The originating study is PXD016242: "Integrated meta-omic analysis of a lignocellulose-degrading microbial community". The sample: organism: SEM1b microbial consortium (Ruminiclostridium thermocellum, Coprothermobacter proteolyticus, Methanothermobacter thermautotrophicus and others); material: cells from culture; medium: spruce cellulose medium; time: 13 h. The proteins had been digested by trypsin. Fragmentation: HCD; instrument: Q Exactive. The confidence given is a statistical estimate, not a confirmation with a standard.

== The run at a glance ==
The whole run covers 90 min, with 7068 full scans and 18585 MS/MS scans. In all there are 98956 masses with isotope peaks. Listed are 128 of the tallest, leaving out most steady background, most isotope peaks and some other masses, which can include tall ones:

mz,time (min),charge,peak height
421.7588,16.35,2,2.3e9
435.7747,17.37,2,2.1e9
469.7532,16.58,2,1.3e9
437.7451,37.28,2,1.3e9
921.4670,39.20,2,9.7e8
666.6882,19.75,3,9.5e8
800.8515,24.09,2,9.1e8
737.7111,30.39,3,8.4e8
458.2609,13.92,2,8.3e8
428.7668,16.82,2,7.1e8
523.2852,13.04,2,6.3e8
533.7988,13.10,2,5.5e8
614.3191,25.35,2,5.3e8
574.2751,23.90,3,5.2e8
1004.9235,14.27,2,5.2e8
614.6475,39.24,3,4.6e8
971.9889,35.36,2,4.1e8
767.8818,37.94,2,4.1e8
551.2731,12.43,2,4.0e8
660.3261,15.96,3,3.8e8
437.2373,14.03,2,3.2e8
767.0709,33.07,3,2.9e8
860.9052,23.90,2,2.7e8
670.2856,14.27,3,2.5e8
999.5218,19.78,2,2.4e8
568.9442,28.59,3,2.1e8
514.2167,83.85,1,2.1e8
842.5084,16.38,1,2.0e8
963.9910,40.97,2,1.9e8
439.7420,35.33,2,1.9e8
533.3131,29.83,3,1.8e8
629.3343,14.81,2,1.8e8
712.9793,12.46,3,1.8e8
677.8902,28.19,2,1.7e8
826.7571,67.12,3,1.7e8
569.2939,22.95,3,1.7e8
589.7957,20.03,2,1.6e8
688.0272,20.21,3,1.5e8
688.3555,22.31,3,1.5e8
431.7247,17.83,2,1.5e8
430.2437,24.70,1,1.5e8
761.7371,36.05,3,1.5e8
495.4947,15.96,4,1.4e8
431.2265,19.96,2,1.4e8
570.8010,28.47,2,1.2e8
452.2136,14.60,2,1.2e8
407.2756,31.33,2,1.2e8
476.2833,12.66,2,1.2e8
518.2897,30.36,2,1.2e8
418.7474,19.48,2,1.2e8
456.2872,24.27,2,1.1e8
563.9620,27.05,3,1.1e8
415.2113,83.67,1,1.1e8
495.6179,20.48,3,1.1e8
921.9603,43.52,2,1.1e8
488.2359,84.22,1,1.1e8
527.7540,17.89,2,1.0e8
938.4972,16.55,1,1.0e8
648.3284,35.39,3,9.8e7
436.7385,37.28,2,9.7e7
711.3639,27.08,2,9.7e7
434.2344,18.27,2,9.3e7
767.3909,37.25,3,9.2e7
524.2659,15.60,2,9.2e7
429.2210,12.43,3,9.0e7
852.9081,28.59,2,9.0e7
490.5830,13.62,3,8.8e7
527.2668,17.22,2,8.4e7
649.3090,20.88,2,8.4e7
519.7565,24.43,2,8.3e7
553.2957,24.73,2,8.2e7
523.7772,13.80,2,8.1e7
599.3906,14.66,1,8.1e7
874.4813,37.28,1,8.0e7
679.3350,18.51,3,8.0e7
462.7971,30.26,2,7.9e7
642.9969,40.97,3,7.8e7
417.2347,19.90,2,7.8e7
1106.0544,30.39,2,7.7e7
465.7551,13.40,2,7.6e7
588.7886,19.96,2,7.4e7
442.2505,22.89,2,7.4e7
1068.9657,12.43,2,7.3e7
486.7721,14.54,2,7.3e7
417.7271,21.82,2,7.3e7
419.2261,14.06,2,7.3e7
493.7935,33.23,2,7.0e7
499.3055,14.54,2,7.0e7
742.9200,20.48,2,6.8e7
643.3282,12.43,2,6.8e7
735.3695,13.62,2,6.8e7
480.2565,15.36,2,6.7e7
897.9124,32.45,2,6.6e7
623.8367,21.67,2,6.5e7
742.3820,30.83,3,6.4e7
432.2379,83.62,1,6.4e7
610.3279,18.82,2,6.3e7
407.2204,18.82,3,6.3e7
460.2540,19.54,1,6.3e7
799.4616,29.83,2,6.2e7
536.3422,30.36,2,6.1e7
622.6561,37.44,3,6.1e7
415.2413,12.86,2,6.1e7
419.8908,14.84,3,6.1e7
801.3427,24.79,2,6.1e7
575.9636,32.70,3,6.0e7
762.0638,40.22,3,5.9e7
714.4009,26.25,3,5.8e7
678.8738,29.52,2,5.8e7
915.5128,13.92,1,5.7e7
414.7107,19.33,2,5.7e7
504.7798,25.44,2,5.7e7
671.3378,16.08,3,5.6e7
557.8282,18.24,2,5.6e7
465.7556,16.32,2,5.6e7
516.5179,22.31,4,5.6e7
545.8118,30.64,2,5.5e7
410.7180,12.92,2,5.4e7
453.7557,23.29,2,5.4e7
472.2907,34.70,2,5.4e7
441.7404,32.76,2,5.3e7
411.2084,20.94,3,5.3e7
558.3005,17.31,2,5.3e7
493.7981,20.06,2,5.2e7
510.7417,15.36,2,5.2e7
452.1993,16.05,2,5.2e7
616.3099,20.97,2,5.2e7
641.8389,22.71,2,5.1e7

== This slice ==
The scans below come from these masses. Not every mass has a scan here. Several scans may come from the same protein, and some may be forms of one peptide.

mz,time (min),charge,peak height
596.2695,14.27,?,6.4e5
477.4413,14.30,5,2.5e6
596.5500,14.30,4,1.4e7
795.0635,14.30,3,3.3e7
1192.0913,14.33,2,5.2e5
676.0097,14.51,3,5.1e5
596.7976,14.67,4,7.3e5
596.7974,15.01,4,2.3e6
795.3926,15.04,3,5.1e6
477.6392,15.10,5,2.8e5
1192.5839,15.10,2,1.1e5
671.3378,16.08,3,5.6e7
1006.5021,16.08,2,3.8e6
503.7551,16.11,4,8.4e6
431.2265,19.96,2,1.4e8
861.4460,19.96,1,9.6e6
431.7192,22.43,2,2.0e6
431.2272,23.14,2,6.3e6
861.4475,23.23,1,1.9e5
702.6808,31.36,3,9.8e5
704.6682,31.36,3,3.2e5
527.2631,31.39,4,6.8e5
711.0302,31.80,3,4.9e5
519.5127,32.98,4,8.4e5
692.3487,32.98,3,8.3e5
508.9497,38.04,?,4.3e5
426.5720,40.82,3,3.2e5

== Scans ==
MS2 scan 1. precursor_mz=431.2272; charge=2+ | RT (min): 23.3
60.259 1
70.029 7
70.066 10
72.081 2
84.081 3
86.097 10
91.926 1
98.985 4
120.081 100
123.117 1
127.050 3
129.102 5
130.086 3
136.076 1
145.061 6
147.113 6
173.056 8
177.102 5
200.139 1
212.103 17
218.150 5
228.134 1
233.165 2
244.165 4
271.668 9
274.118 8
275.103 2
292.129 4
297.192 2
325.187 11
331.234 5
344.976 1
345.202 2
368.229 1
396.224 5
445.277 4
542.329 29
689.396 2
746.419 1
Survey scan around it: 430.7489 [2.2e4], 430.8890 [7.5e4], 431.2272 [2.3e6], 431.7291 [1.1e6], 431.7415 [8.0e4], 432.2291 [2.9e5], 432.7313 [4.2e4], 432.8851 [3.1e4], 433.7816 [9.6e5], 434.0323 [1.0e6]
Possible identities: {"DGFPNIAK": "99%"}
Protein: Rubrerythrin (Cthe_1771, A3DGB3, Acetivibrio thermocellus)
Fragment matches:
70.066: immonium P
84.081: immonium K-NH3
86.097: immonium L/I
120.081: immonium F
129.102: y1-H2O
130.086: y1-NH3
145.061: a2
147.113: y1
173.056: b2
200.139: y2-H2O
212.103: internal PN
218.150: y2
228.134: internal NI
271.668: y5++
292.129: a3
325.187: internal PNI
331.234: y3
345.202: y6++
396.224: internal PNIA
445.277: y4
542.329: y5
689.396: y6
746.419: y7

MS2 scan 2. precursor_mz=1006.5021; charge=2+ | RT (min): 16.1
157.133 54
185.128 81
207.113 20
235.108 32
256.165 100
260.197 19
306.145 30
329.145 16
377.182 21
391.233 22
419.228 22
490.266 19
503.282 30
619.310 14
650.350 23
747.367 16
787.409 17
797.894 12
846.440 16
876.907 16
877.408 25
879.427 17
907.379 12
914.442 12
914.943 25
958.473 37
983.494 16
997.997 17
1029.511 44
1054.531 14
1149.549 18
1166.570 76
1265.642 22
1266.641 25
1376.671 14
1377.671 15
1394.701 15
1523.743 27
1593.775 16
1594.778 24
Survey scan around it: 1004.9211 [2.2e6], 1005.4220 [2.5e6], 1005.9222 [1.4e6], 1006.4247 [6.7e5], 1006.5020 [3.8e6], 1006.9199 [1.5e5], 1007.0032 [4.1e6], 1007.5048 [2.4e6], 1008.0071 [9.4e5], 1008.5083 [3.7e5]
Possible identities: {"AIAYAEQVHAGNHFNELK": "99%"}
Protein: Rubrerythrin (Cthe_1771, A3DGB3, Acetivibrio thermocellus)
Fragment matches:
157.133: a2
185.128: b2
207.113: internal AY-CO
235.108: internal AY
256.165: b3
260.197: y2
306.145: internal AYA
329.145: internal AEQ
391.233: a4
419.228: b4
490.266: b5
503.282: y4
619.310: b6
650.350: y5
747.367: b7
787.409: y6
846.440: b8
876.907: b16++
877.408: b16++ isotope
914.442: y16++
914.943: y16++ isotope
958.473: y8
983.494: b9
997.997: precursor-NH3++
1029.511: y9
1054.531: b10
1149.549: y10-NH3
1166.570: y10
1265.642: y11
1266.641: y11 isotope
1376.671: y12-NH3
1377.671: y12-NH3 isotope
1593.775: y14
1594.778: y14 isotope

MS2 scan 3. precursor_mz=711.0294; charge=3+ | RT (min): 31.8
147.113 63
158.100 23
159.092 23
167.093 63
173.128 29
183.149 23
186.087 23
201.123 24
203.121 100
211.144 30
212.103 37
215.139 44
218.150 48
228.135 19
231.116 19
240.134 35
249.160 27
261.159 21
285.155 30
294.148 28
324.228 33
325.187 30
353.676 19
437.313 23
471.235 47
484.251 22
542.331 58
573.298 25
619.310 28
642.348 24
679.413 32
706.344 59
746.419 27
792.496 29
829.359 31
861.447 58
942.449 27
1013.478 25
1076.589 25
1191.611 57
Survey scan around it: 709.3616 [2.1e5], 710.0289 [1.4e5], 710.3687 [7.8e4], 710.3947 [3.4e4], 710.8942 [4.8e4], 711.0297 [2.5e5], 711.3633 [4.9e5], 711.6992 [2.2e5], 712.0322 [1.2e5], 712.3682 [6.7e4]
Against scan 1, the neutral mass is about 1269.63 Da heavier. The peaks in common include scan 1's y1, y2, y5 and y7.
Possible identities: {"YLH(cam)WGDLAEKDGFPNIAK": "70%"}
Protein: Rubrerythrin (Cthe_1771, A3DGB3, Acetivibrio thermocellus), if the peptide is right
Fragment matches:
147.113: y1
159.092: immonium W
201.123: y2-NH3
218.150: y2
249.160: a2
325.187: internal PNI
471.235: b3
542.331: y5
746.419: y7
829.359: b6
861.447: y8
942.449: b7
1013.478: b8

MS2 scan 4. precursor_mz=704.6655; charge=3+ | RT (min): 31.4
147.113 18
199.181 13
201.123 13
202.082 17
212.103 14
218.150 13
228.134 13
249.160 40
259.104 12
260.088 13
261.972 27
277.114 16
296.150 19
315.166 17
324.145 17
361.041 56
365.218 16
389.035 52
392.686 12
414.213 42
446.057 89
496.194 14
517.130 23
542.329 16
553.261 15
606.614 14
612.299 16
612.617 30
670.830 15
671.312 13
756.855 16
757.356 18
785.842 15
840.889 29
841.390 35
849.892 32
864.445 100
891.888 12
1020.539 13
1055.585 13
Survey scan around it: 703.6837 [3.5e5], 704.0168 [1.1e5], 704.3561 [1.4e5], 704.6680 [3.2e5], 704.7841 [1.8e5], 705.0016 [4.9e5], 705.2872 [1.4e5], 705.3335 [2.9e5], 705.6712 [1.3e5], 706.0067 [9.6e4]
Possible identities: {"YLHWGDLAEKDGFPNIAK, carrying a calcium ion in place of two protons (+37.947 Da) at an undetermined site": "40%"}
Protein: Rubrerythrin (Cthe_1771, A3DGB3, Acetivibrio thermocellus), if the peptide is right
Fragment matches:
147.113: y1
201.123: y2-NH3
218.150: y2
249.160: a2
414.213: b3
496.194: internal HWGD
542.329: y5
612.617: y16+++
670.830: y12++
756.855: y14++
757.356: y14++ isotope
785.842: b13++
840.889: y15-H2O++
841.390: y15-H2O++ isotope
849.892: y15++

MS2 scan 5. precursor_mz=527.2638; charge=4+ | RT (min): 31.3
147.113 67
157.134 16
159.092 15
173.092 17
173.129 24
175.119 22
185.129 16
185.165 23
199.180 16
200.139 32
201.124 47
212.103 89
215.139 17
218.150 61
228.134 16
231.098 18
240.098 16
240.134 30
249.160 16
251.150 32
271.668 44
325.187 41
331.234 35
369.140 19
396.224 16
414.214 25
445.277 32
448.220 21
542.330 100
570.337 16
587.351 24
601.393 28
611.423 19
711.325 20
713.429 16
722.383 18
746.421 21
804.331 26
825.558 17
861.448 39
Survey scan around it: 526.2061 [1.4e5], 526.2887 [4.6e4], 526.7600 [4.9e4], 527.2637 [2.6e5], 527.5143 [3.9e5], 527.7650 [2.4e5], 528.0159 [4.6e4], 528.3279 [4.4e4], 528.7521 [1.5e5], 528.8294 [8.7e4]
Against scan 1, the neutral mass is about 1244.59 Da heavier. Recurring here: scan 1's y1, y2, y3, y4, y5, y5++ and y7.
Possible identities: {"YLHW(diox)GDLAEKDGFPNIAK": "85%"}
Protein: Rubrerythrin (Cthe_1771, A3DGB3, Acetivibrio thermocellus)
Fragment matches:
147.113: y1
157.134: internal LA-CO
159.092: immonium W
185.129: internal LA
200.139: y2-H2O
201.124: y2-NH3
212.103: internal PN
218.150: y2
228.134: internal NI
249.160: a2
251.150: internal LH
271.668: y5++
325.187: internal PNI
331.234: y3
396.224: internal PNIA
414.214: b3
445.277: y4
448.220: internal KDGF
542.330: y5
746.421: y7
804.331: b6
861.448: y8

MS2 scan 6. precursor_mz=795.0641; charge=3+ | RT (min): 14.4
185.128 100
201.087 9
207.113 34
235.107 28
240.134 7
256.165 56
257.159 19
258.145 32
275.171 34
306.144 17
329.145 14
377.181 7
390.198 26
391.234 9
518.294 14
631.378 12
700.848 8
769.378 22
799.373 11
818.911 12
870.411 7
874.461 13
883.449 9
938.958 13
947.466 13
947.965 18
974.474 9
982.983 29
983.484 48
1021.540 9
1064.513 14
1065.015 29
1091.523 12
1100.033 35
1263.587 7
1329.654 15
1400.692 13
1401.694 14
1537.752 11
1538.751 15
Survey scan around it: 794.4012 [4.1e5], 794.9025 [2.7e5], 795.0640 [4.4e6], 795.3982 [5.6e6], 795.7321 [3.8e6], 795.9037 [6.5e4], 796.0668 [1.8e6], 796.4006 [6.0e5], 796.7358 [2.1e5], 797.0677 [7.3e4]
Against scan 2, this peptide measures about 371.18 Da heavier. Recurring here: that scan's b2 and b3. Moved by the same mass: scan 2's y2 to 631.378 (y5 here), y4 to 874.461 (y7 here), y5 to 1021.540 (y8 here), y8 to 1329.654 (y11 here), y9 to 1400.692 (y12 here).
Possible identities: {"AIAYAEQVHAGNHFNELKDQK": "99%"}
Protein: Rubrerythrin (Cthe_1771, A3DGB3, Acetivibrio thermocellus)
Fragment matches:
185.128: b2
201.087: internal AE
207.113: internal AY-CO
235.107: internal AY
256.165: b3
257.159: y2-H2O
258.145: y2-NH3
275.171: y2
306.144: internal AYA
329.145: internal AEQ
390.198: y3
518.294: y4
631.378: y5
700.848: y12++
769.378: y13++
818.911: y14++
874.461: y7
938.958: y16-NH3++
947.466: y16++
947.965: y16++ isotope
974.474: y17-NH3++
982.983: y17++
983.484: y17++ isotope
1021.540: y8
1064.513: y18++
1065.015: y18++ isotope
1091.523: y19-NH3++
1100.033: y19++
1329.654: y11
1400.692: y12
1401.694: y12 isotope
1537.752: y13
1538.751: y13 isotope

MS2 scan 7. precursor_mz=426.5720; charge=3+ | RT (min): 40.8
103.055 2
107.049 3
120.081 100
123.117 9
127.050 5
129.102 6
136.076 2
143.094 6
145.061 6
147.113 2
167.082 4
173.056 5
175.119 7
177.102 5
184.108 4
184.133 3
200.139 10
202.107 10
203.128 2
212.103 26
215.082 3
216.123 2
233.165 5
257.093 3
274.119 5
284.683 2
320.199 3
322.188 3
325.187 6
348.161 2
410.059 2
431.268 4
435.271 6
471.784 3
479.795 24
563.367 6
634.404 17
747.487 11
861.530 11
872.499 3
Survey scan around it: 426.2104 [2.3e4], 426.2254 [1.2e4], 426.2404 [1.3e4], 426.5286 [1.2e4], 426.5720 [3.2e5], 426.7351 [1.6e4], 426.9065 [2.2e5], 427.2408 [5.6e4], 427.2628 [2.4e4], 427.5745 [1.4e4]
Relative to scan 1, the neutral mass is about 416.25 Da heavier. The peaks in common include scan 1's b2. Moved by the same mass, divided by the ion's charge: scan 1's y1 to 563.367 (y4 here), y2 to 634.404 (y5 here), y3 to 747.487 (y6 here), y4 to 861.530 (y7 here), y5++ to 479.795 (y8++ here).
Possible identities: {"DGFPNIAKLFR": "99%"}
Protein: Rubrerythrin (Cthe_1771, A3DGB3, Acetivibrio thermocellus)
Fragment matches:
120.081: immonium F
145.061: a2
173.056: b2
175.119: y1
184.108: internal PN-CO
200.139: internal AK
212.103: internal PN
320.199: y8+++
322.188: y2
325.187: internal PNI
431.268: y7++
435.271: y3
479.795: y8++
563.367: y4
634.404: y5
747.487: y6
861.530: y7

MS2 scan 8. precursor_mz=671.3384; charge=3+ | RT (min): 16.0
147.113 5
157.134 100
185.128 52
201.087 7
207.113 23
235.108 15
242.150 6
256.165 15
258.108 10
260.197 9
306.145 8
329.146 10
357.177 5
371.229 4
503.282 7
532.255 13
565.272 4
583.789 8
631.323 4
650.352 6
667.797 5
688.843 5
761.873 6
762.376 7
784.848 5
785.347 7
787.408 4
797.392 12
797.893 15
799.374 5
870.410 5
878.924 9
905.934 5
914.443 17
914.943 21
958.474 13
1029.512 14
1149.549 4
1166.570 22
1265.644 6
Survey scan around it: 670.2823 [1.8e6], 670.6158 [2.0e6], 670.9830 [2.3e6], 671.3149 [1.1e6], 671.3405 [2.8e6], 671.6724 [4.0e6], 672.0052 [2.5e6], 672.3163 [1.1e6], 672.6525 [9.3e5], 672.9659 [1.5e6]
The same neutral mass as scan 2, at another charge and at about the same time. The peaks in common include that scan's y4, y5, y6, y8, y9, y10, y11 and y16++.
Possible identities: {"AIAYAEQVHAGNHFNELK": "99%"}
Protein: Rubrerythrin (Cthe_1771, A3DGB3, Acetivibrio thermocellus)
Fragment matches:
147.113: y1
157.134: a2
185.128: b2
201.087: internal AE
207.113: internal AY-CO
235.108: internal AY
256.165: b3
258.108: internal EQ
260.197: y2
306.145: internal AYA
329.146: internal AEQ
357.177: internal EQV
371.229: y3-H2O
503.282: y4
583.789: y10++
650.352: y5
688.843: y12-NH3++
761.873: y13++
762.376: y13++ isotope
787.408: y6
797.392: y14++
797.893: y14++ isotope
870.410: y15-NH3++
878.924: y15++
905.934: y16-NH3++
914.443: y16++
914.943: y16++ isotope
958.474: y8
1029.512: y9
1149.549: y10-NH3
1166.570: y10
1265.644: y11

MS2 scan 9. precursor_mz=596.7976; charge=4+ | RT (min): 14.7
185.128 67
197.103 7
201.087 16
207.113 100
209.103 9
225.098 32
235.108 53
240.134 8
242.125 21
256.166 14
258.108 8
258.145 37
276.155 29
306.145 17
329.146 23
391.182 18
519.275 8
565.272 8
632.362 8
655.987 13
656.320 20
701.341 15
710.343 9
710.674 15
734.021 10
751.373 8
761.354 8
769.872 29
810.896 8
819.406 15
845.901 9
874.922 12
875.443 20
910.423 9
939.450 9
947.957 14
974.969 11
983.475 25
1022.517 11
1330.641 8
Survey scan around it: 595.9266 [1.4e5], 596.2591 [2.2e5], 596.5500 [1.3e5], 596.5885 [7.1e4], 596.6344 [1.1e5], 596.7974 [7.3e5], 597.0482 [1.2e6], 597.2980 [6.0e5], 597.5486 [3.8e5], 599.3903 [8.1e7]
Relative to scan 6, this peptide measures about 0.99 Da heavier. Recurring here: scan 6's b2 and b3. Shifted by that mass: that scan's y2 to 276.155, y3 to 391.182, y4 to 519.275, y5 to 632.362, y7 to 875.443.
Possible identities: {"AIAYAEQVHAGNHFNELKDQ(deam)K": "99%"}
Protein: Rubrerythrin (Cthe_1771, A3DGB3, Acetivibrio thermocellus)
Fragment matches:
185.128: b2
201.087: internal AE
207.113: internal AY-CO
209.103: internal HA
235.108: internal AY
256.166: b3
258.108: internal EQ
258.145: y2-H2O
276.155: y2
306.145: internal AYA
329.146: internal AEQ
391.182: y3
519.275: y4
632.362: y5
655.987: y17+++
656.320: y17+++ isotope
701.341: y12++
710.343: y18+++
710.674: y18+++ isotope
734.021: y19+++
761.354: y13-NH3++
769.872: y13++
810.896: y14-NH3++
819.406: y14++
874.922: y15-NH3++
875.443: y7
939.450: y16-NH3++
947.957: y16++
974.969: y17-NH3++
983.475: y17++
1022.517: y8
1330.641: y11

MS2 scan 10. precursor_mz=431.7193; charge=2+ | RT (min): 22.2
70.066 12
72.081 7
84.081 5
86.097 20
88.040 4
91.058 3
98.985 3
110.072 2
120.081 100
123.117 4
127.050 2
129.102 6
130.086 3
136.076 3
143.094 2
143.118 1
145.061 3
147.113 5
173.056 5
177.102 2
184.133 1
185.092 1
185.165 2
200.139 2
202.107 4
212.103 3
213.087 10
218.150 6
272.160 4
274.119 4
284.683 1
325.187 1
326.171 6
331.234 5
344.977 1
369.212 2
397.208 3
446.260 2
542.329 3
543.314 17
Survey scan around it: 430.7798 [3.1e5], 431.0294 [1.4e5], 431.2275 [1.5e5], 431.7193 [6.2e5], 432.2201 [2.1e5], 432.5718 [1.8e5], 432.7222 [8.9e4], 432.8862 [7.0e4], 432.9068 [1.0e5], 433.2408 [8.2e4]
Against scan 1, the neutral mass is about 0.98 Da heavier. The peaks in common include scan 1's b2, y1, y2 and y3. Moved by the same mass, divided by the ion's charge: that scan's y4 to 446.260, y5 to 543.314, y5++ to 272.160.
Possible identities: {"DGFPN(deam)IAK": "99%"}
Protein: Rubrerythrin (Cthe_1771, A3DGB3, Acetivibrio thermocellus)
Fragment matches:
70.066: immonium P
84.081: immonium K-NH3
86.097: immonium L/I
88.040: a1
120.081: immonium F
129.102: y1-H2O
130.086: y1-NH3
145.061: a2
147.113: y1
173.056: b2
185.092: internal PN(deam)-CO
200.139: y2-H2O
213.087: internal PN(deam)
218.150: y2
272.160: y5++
326.171: internal PN(deam)I
331.234: y3
397.208: internal PN(deam)IA
446.260: y4
543.314: y5

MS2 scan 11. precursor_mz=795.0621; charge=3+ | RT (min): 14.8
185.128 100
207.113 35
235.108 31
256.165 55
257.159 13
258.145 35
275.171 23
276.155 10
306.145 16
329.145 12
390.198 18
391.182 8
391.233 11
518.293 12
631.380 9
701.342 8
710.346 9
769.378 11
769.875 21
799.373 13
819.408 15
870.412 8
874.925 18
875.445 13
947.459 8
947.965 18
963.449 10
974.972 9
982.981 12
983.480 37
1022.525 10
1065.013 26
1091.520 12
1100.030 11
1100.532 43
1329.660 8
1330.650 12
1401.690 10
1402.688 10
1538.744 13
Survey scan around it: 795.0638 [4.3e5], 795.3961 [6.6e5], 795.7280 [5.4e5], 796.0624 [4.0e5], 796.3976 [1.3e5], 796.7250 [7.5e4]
Same precursor as scan 6 and at about the same time. Recurring here: scan 6's y3, y4, y5, y11, y13++, y16++, y17++ and y19++.
Possible identities: {"AIAYAEQVHAGNHFNELKDQK": "99%"}
Protein: Rubrerythrin (Cthe_1771, A3DGB3, Acetivibrio thermocellus)
Fragment matches:
185.128: b2
207.113: internal AY-CO
235.108: internal AY
256.165: b3
257.159: y2-H2O
258.145: y2-NH3
275.171: y2
306.145: internal AYA
329.145: internal AEQ
390.198: y3
518.293: y4
631.380: y5
769.378: y13++
947.459: y16++
947.965: y16++ isotope
982.981: y17++
1091.520: y19-NH3++
1100.030: y19++
1329.660: y11

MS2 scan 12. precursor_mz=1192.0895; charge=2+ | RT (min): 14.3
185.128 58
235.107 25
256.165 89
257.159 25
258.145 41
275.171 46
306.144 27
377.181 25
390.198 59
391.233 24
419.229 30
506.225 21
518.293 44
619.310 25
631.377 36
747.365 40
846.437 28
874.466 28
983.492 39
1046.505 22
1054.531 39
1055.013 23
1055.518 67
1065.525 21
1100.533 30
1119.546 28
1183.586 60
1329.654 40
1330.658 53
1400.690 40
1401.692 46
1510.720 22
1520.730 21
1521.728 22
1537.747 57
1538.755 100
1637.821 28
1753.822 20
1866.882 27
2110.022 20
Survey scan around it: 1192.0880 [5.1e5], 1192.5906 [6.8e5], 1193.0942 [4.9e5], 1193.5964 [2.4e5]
The same neutral mass as scan 11, at another charge and at about the same time. Recurring here: scan 11's b2, b3, y2, y3, y4, y5 and y11.
Possible identities: {"AIAYAEQVHAGNHFNELKDQK": "99%"}
Protein: Rubrerythrin (Cthe_1771, A3DGB3, Acetivibrio thermocellus)
Fragment matches:
185.128: b2
235.107: internal AY
256.165: b3
257.159: y2-H2O
258.145: y2-NH3
275.171: y2
306.144: internal AYA
390.198: y3
391.233: a4
419.229: b4
518.293: y4
619.310: b6
631.377: y5
747.365: b7
846.437: b8
874.466: y7
983.492: b9
1046.505: b19-NH3++
1054.531: b10
1055.013: b19++
1055.518: y18-H2O++
1183.586: precursor-NH3++
1329.654: y11
1330.658: y11 isotope
1400.690: y12
1401.692: y12 isotope
1520.730: y13-NH3
1521.728: y13-NH3 isotope
1537.747: y13
1538.755: y13 isotope
2110.022: y18-H2O

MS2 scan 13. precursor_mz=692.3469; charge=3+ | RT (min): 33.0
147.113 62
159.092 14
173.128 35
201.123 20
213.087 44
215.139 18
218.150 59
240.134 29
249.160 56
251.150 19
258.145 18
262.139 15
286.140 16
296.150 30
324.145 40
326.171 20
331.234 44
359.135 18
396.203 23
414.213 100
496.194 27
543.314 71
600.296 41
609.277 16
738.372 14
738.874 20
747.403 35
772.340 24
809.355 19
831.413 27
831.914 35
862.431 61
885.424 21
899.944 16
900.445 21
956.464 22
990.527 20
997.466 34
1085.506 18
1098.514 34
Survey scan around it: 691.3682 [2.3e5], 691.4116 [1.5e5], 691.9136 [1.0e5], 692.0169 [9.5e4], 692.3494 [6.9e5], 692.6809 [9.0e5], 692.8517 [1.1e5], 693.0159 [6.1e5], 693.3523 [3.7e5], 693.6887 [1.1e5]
Compared with scan 10, this peptide measures about 1212.59 Da heavier. The peaks in common include scan 10's y1, y2, y3 and y5.
Possible identities: {"YLHWGDLAEKDGFPN(deam)IAK": "98%"}
Protein: Rubrerythrin (Cthe_1771, A3DGB3, Acetivibrio thermocellus)
Fragment matches:
147.113: y1
159.092: immonium W
201.123: y2-NH3
213.087: internal PN(deam)
218.150: y2
240.134: internal EK-H2O
249.160: a2
251.150: internal LH
258.145: internal EK
286.140: internal GDL
296.150: internal HW-CO
324.145: internal HW
326.171: internal PN(deam)I
331.234: y3
359.135: internal WGD
396.203: b3-H2O
414.213: b3
496.194: internal HWGD
543.314: y5
600.296: b4
738.372: y14++
738.874: y14++ isotope
747.403: y7
772.340: b6
831.413: y15++
831.914: y15++ isotope
862.431: y8
885.424: b7
899.944: y16++
900.445: y16++ isotope
956.464: b8
990.527: y9
1085.506: b9

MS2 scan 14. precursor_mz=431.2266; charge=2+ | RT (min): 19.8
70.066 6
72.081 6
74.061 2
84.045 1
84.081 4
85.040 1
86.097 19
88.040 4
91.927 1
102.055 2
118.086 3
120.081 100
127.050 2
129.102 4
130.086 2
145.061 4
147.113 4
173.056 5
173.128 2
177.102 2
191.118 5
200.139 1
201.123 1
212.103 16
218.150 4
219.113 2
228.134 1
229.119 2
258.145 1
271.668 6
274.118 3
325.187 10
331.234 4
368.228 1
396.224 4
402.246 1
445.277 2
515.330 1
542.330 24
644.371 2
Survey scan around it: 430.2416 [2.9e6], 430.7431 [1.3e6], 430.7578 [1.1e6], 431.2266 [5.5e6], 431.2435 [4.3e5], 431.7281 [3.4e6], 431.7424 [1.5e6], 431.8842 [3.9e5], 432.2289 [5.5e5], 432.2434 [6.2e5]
The same precursor as scan 1, but 4 min earlier. Recurring here: that scan's b2, y1, y2, y3, y4, y5 and y5++.
Possible identities: {"DGFPNIAK": "99%"}
Protein: Rubrerythrin (Cthe_1771, A3DGB3, Acetivibrio thermocellus)
Fragment matches:
70.066: immonium P
84.081: immonium K-NH3
86.097: immonium L/I
88.040: a1
120.081: immonium F
129.102: y1-H2O
130.086: y1-NH3
145.061: a2
147.113: y1
173.056: b2
200.139: y2-H2O
201.123: y2-NH3
212.103: internal PN
218.150: y2
228.134: internal NI
271.668: y5++
325.187: internal PNI
331.234: y3
396.224: internal PNIA
445.277: y4
542.330: y5

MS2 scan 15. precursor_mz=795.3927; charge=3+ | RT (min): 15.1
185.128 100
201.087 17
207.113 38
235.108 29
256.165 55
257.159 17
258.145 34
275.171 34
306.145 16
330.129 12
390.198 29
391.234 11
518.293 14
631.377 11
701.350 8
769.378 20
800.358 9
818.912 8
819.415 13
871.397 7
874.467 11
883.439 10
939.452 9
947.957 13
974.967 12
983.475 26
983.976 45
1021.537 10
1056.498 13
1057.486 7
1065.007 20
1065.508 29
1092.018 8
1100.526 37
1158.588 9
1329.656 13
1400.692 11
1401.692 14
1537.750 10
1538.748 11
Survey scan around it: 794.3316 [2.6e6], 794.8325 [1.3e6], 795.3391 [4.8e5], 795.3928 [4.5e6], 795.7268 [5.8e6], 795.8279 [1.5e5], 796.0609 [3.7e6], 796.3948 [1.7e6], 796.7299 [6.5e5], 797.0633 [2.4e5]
Same neutral mass as scan 9, at another charge and at about the same time. A modification may sit on another residue here, which would move the fragments between the two sites. The peaks in common include scan 9's b2, b3, y16++ and y17++.
Possible identities: {"AIAYAEQ(deam)VHAGNHFNELKDQK": "98%"}
Protein: Rubrerythrin (Cthe_1771, A3DGB3, Acetivibrio thermocellus)
Fragment matches:
185.128: b2
201.087: internal AE
207.113: internal AY-CO
235.108: internal AY
256.165: b3
257.159: y2-H2O
258.145: y2-NH3
275.171: y2
306.145: internal AYA
330.129: internal AEQ(deam)
390.198: y3
518.293: y4
631.377: y5
769.378: y13++
818.912: y14++
819.415: y14++ isotope
874.467: y7
883.439: y15++
947.957: y16++
974.967: y17-NH3++
983.475: y17++
983.976: y17++ isotope
1021.537: y8
1056.498: y18-NH3++
1065.007: y18++
1065.508: y18++ isotope
1092.018: y19-NH3++
1100.526: y19++
1158.588: y9
1329.656: y11
1400.692: y12
1401.692: y12 isotope
1537.750: y13
1538.748: y13 isotope

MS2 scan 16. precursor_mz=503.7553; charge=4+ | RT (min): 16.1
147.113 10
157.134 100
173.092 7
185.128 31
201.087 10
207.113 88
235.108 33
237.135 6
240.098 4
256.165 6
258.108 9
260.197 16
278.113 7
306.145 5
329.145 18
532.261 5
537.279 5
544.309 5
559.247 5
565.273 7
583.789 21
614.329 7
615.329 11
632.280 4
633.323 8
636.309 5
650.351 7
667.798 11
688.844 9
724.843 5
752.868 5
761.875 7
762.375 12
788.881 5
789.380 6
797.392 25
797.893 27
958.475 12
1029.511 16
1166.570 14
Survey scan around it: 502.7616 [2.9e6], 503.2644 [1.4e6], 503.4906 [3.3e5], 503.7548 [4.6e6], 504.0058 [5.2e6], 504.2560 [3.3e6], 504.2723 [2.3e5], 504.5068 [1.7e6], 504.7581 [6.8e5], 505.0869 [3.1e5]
The same neutral mass as scan 8, at another charge and at about the same time. Shared peaks include that scan's y2, y5, y8, y9, y10, y10++, y13++ and y14++.
Possible identities: {"AIAYAEQVHAGNHFNELK": "99%"}
Protein: Rubrerythrin (Cthe_1771, A3DGB3, Acetivibrio thermocellus)
Fragment matches:
147.113: y1
157.134: a2
173.092: internal AE-CO
185.128: b2
201.087: internal AE
207.113: internal AY-CO
235.108: internal AY
237.135: internal VH
240.098: internal EQ-H2O
256.165: b3
258.108: internal EQ
260.197: y2
306.145: internal AYA
329.145: internal AEQ
583.789: y10++
633.323: y11++
650.351: y5
688.844: y12-NH3++
752.868: y13-H2O++
761.875: y13++
762.375: y13++ isotope
788.881: y14-NH3++
789.380: y14-NH3++ isotope
797.392: y14++
797.893: y14++ isotope
958.475: y8
1029.511: y9
1166.570: y10

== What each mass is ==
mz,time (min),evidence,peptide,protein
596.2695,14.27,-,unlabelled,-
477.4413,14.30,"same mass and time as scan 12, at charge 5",AIAYAEQVHAGNHFNELKDQK,Rubrerythrin (A3DGB3)
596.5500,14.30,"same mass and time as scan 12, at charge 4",AIAYAEQVHAGNHFNELKDQK,Rubrerythrin (A3DGB3)
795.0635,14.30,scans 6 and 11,AIAYAEQVHAGNHFNELKDQK,Rubrerythrin (A3DGB3)
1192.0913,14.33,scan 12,AIAYAEQVHAGNHFNELKDQK,Rubrerythrin (A3DGB3)
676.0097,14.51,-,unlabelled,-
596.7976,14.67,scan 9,AIAYAEQVHAGNHFNELKDQ(deam)K,Rubrerythrin (A3DGB3)
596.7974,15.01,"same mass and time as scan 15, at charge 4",AIAYAEQ(deam)VHAGNHFNELKDQK,Rubrerythrin (A3DGB3)
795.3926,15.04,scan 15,AIAYAEQ(deam)VHAGNHFNELKDQK,Rubrerythrin (A3DGB3)
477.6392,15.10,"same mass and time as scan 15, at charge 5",AIAYAEQ(deam)VHAGNHFNELKDQK,Rubrerythrin (A3DGB3)
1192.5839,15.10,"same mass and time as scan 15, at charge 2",AIAYAEQ(deam)VHAGNHFNELKDQK,Rubrerythrin (A3DGB3)
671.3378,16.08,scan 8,AIAYAEQVHAGNHFNELK,Rubrerythrin (A3DGB3)
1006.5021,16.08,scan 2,AIAYAEQVHAGNHFNELK,Rubrerythrin (A3DGB3)
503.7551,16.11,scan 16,AIAYAEQVHAGNHFNELK,Rubrerythrin (A3DGB3)
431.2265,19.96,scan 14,DGFPNIAK,Rubrerythrin (A3DGB3)
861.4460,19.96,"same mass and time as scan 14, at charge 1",DGFPNIAK,Rubrerythrin (A3DGB3)
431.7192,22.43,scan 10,DGFPN(deam)IAK,Rubrerythrin (A3DGB3)
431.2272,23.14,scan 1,DGFPNIAK,Rubrerythrin (A3DGB3)
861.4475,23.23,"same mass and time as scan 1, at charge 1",DGFPNIAK,Rubrerythrin (A3DGB3)
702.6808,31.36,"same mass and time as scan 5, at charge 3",YLHW(diox)GDLAEKDGFPNIAK,Rubrerythrin (A3DGB3)
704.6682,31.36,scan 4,YLHWGDLAEKDGFPNIAK with a calcium ion in place of two protons (+37.947 Da); the site is not settled (only a guess),"Rubrerythrin (A3DGB3), if the peptide is right"
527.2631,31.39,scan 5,YLHW(diox)GDLAEKDGFPNIAK,Rubrerythrin (A3DGB3)
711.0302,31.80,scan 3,YLH(cam)WGDLAEKDGFPNIAK (uncertain),"Rubrerythrin (A3DGB3), if the peptide is right"
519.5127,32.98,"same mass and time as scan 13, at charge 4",YLHWGDLAEKDGFPN(deam)IAK,Rubrerythrin (A3DGB3)
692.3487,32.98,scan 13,YLHWGDLAEKDGFPN(deam)IAK,Rubrerythrin (A3DGB3)
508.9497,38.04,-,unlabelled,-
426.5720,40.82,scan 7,DGFPNIAKLFR,Rubrerythrin (A3DGB3)

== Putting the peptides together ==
- Scans 1, 2, 5, 6, 7, 8, 9, 10, 11, 12, 13, 14, 15 and 16: 5 peptides of Rubrerythrin (Cthe_1771, A3DGB3, Acetivibrio thermocellus). These scans cover residues 26-67 of its 184 residues. Scans 3 and 4 may belong here too.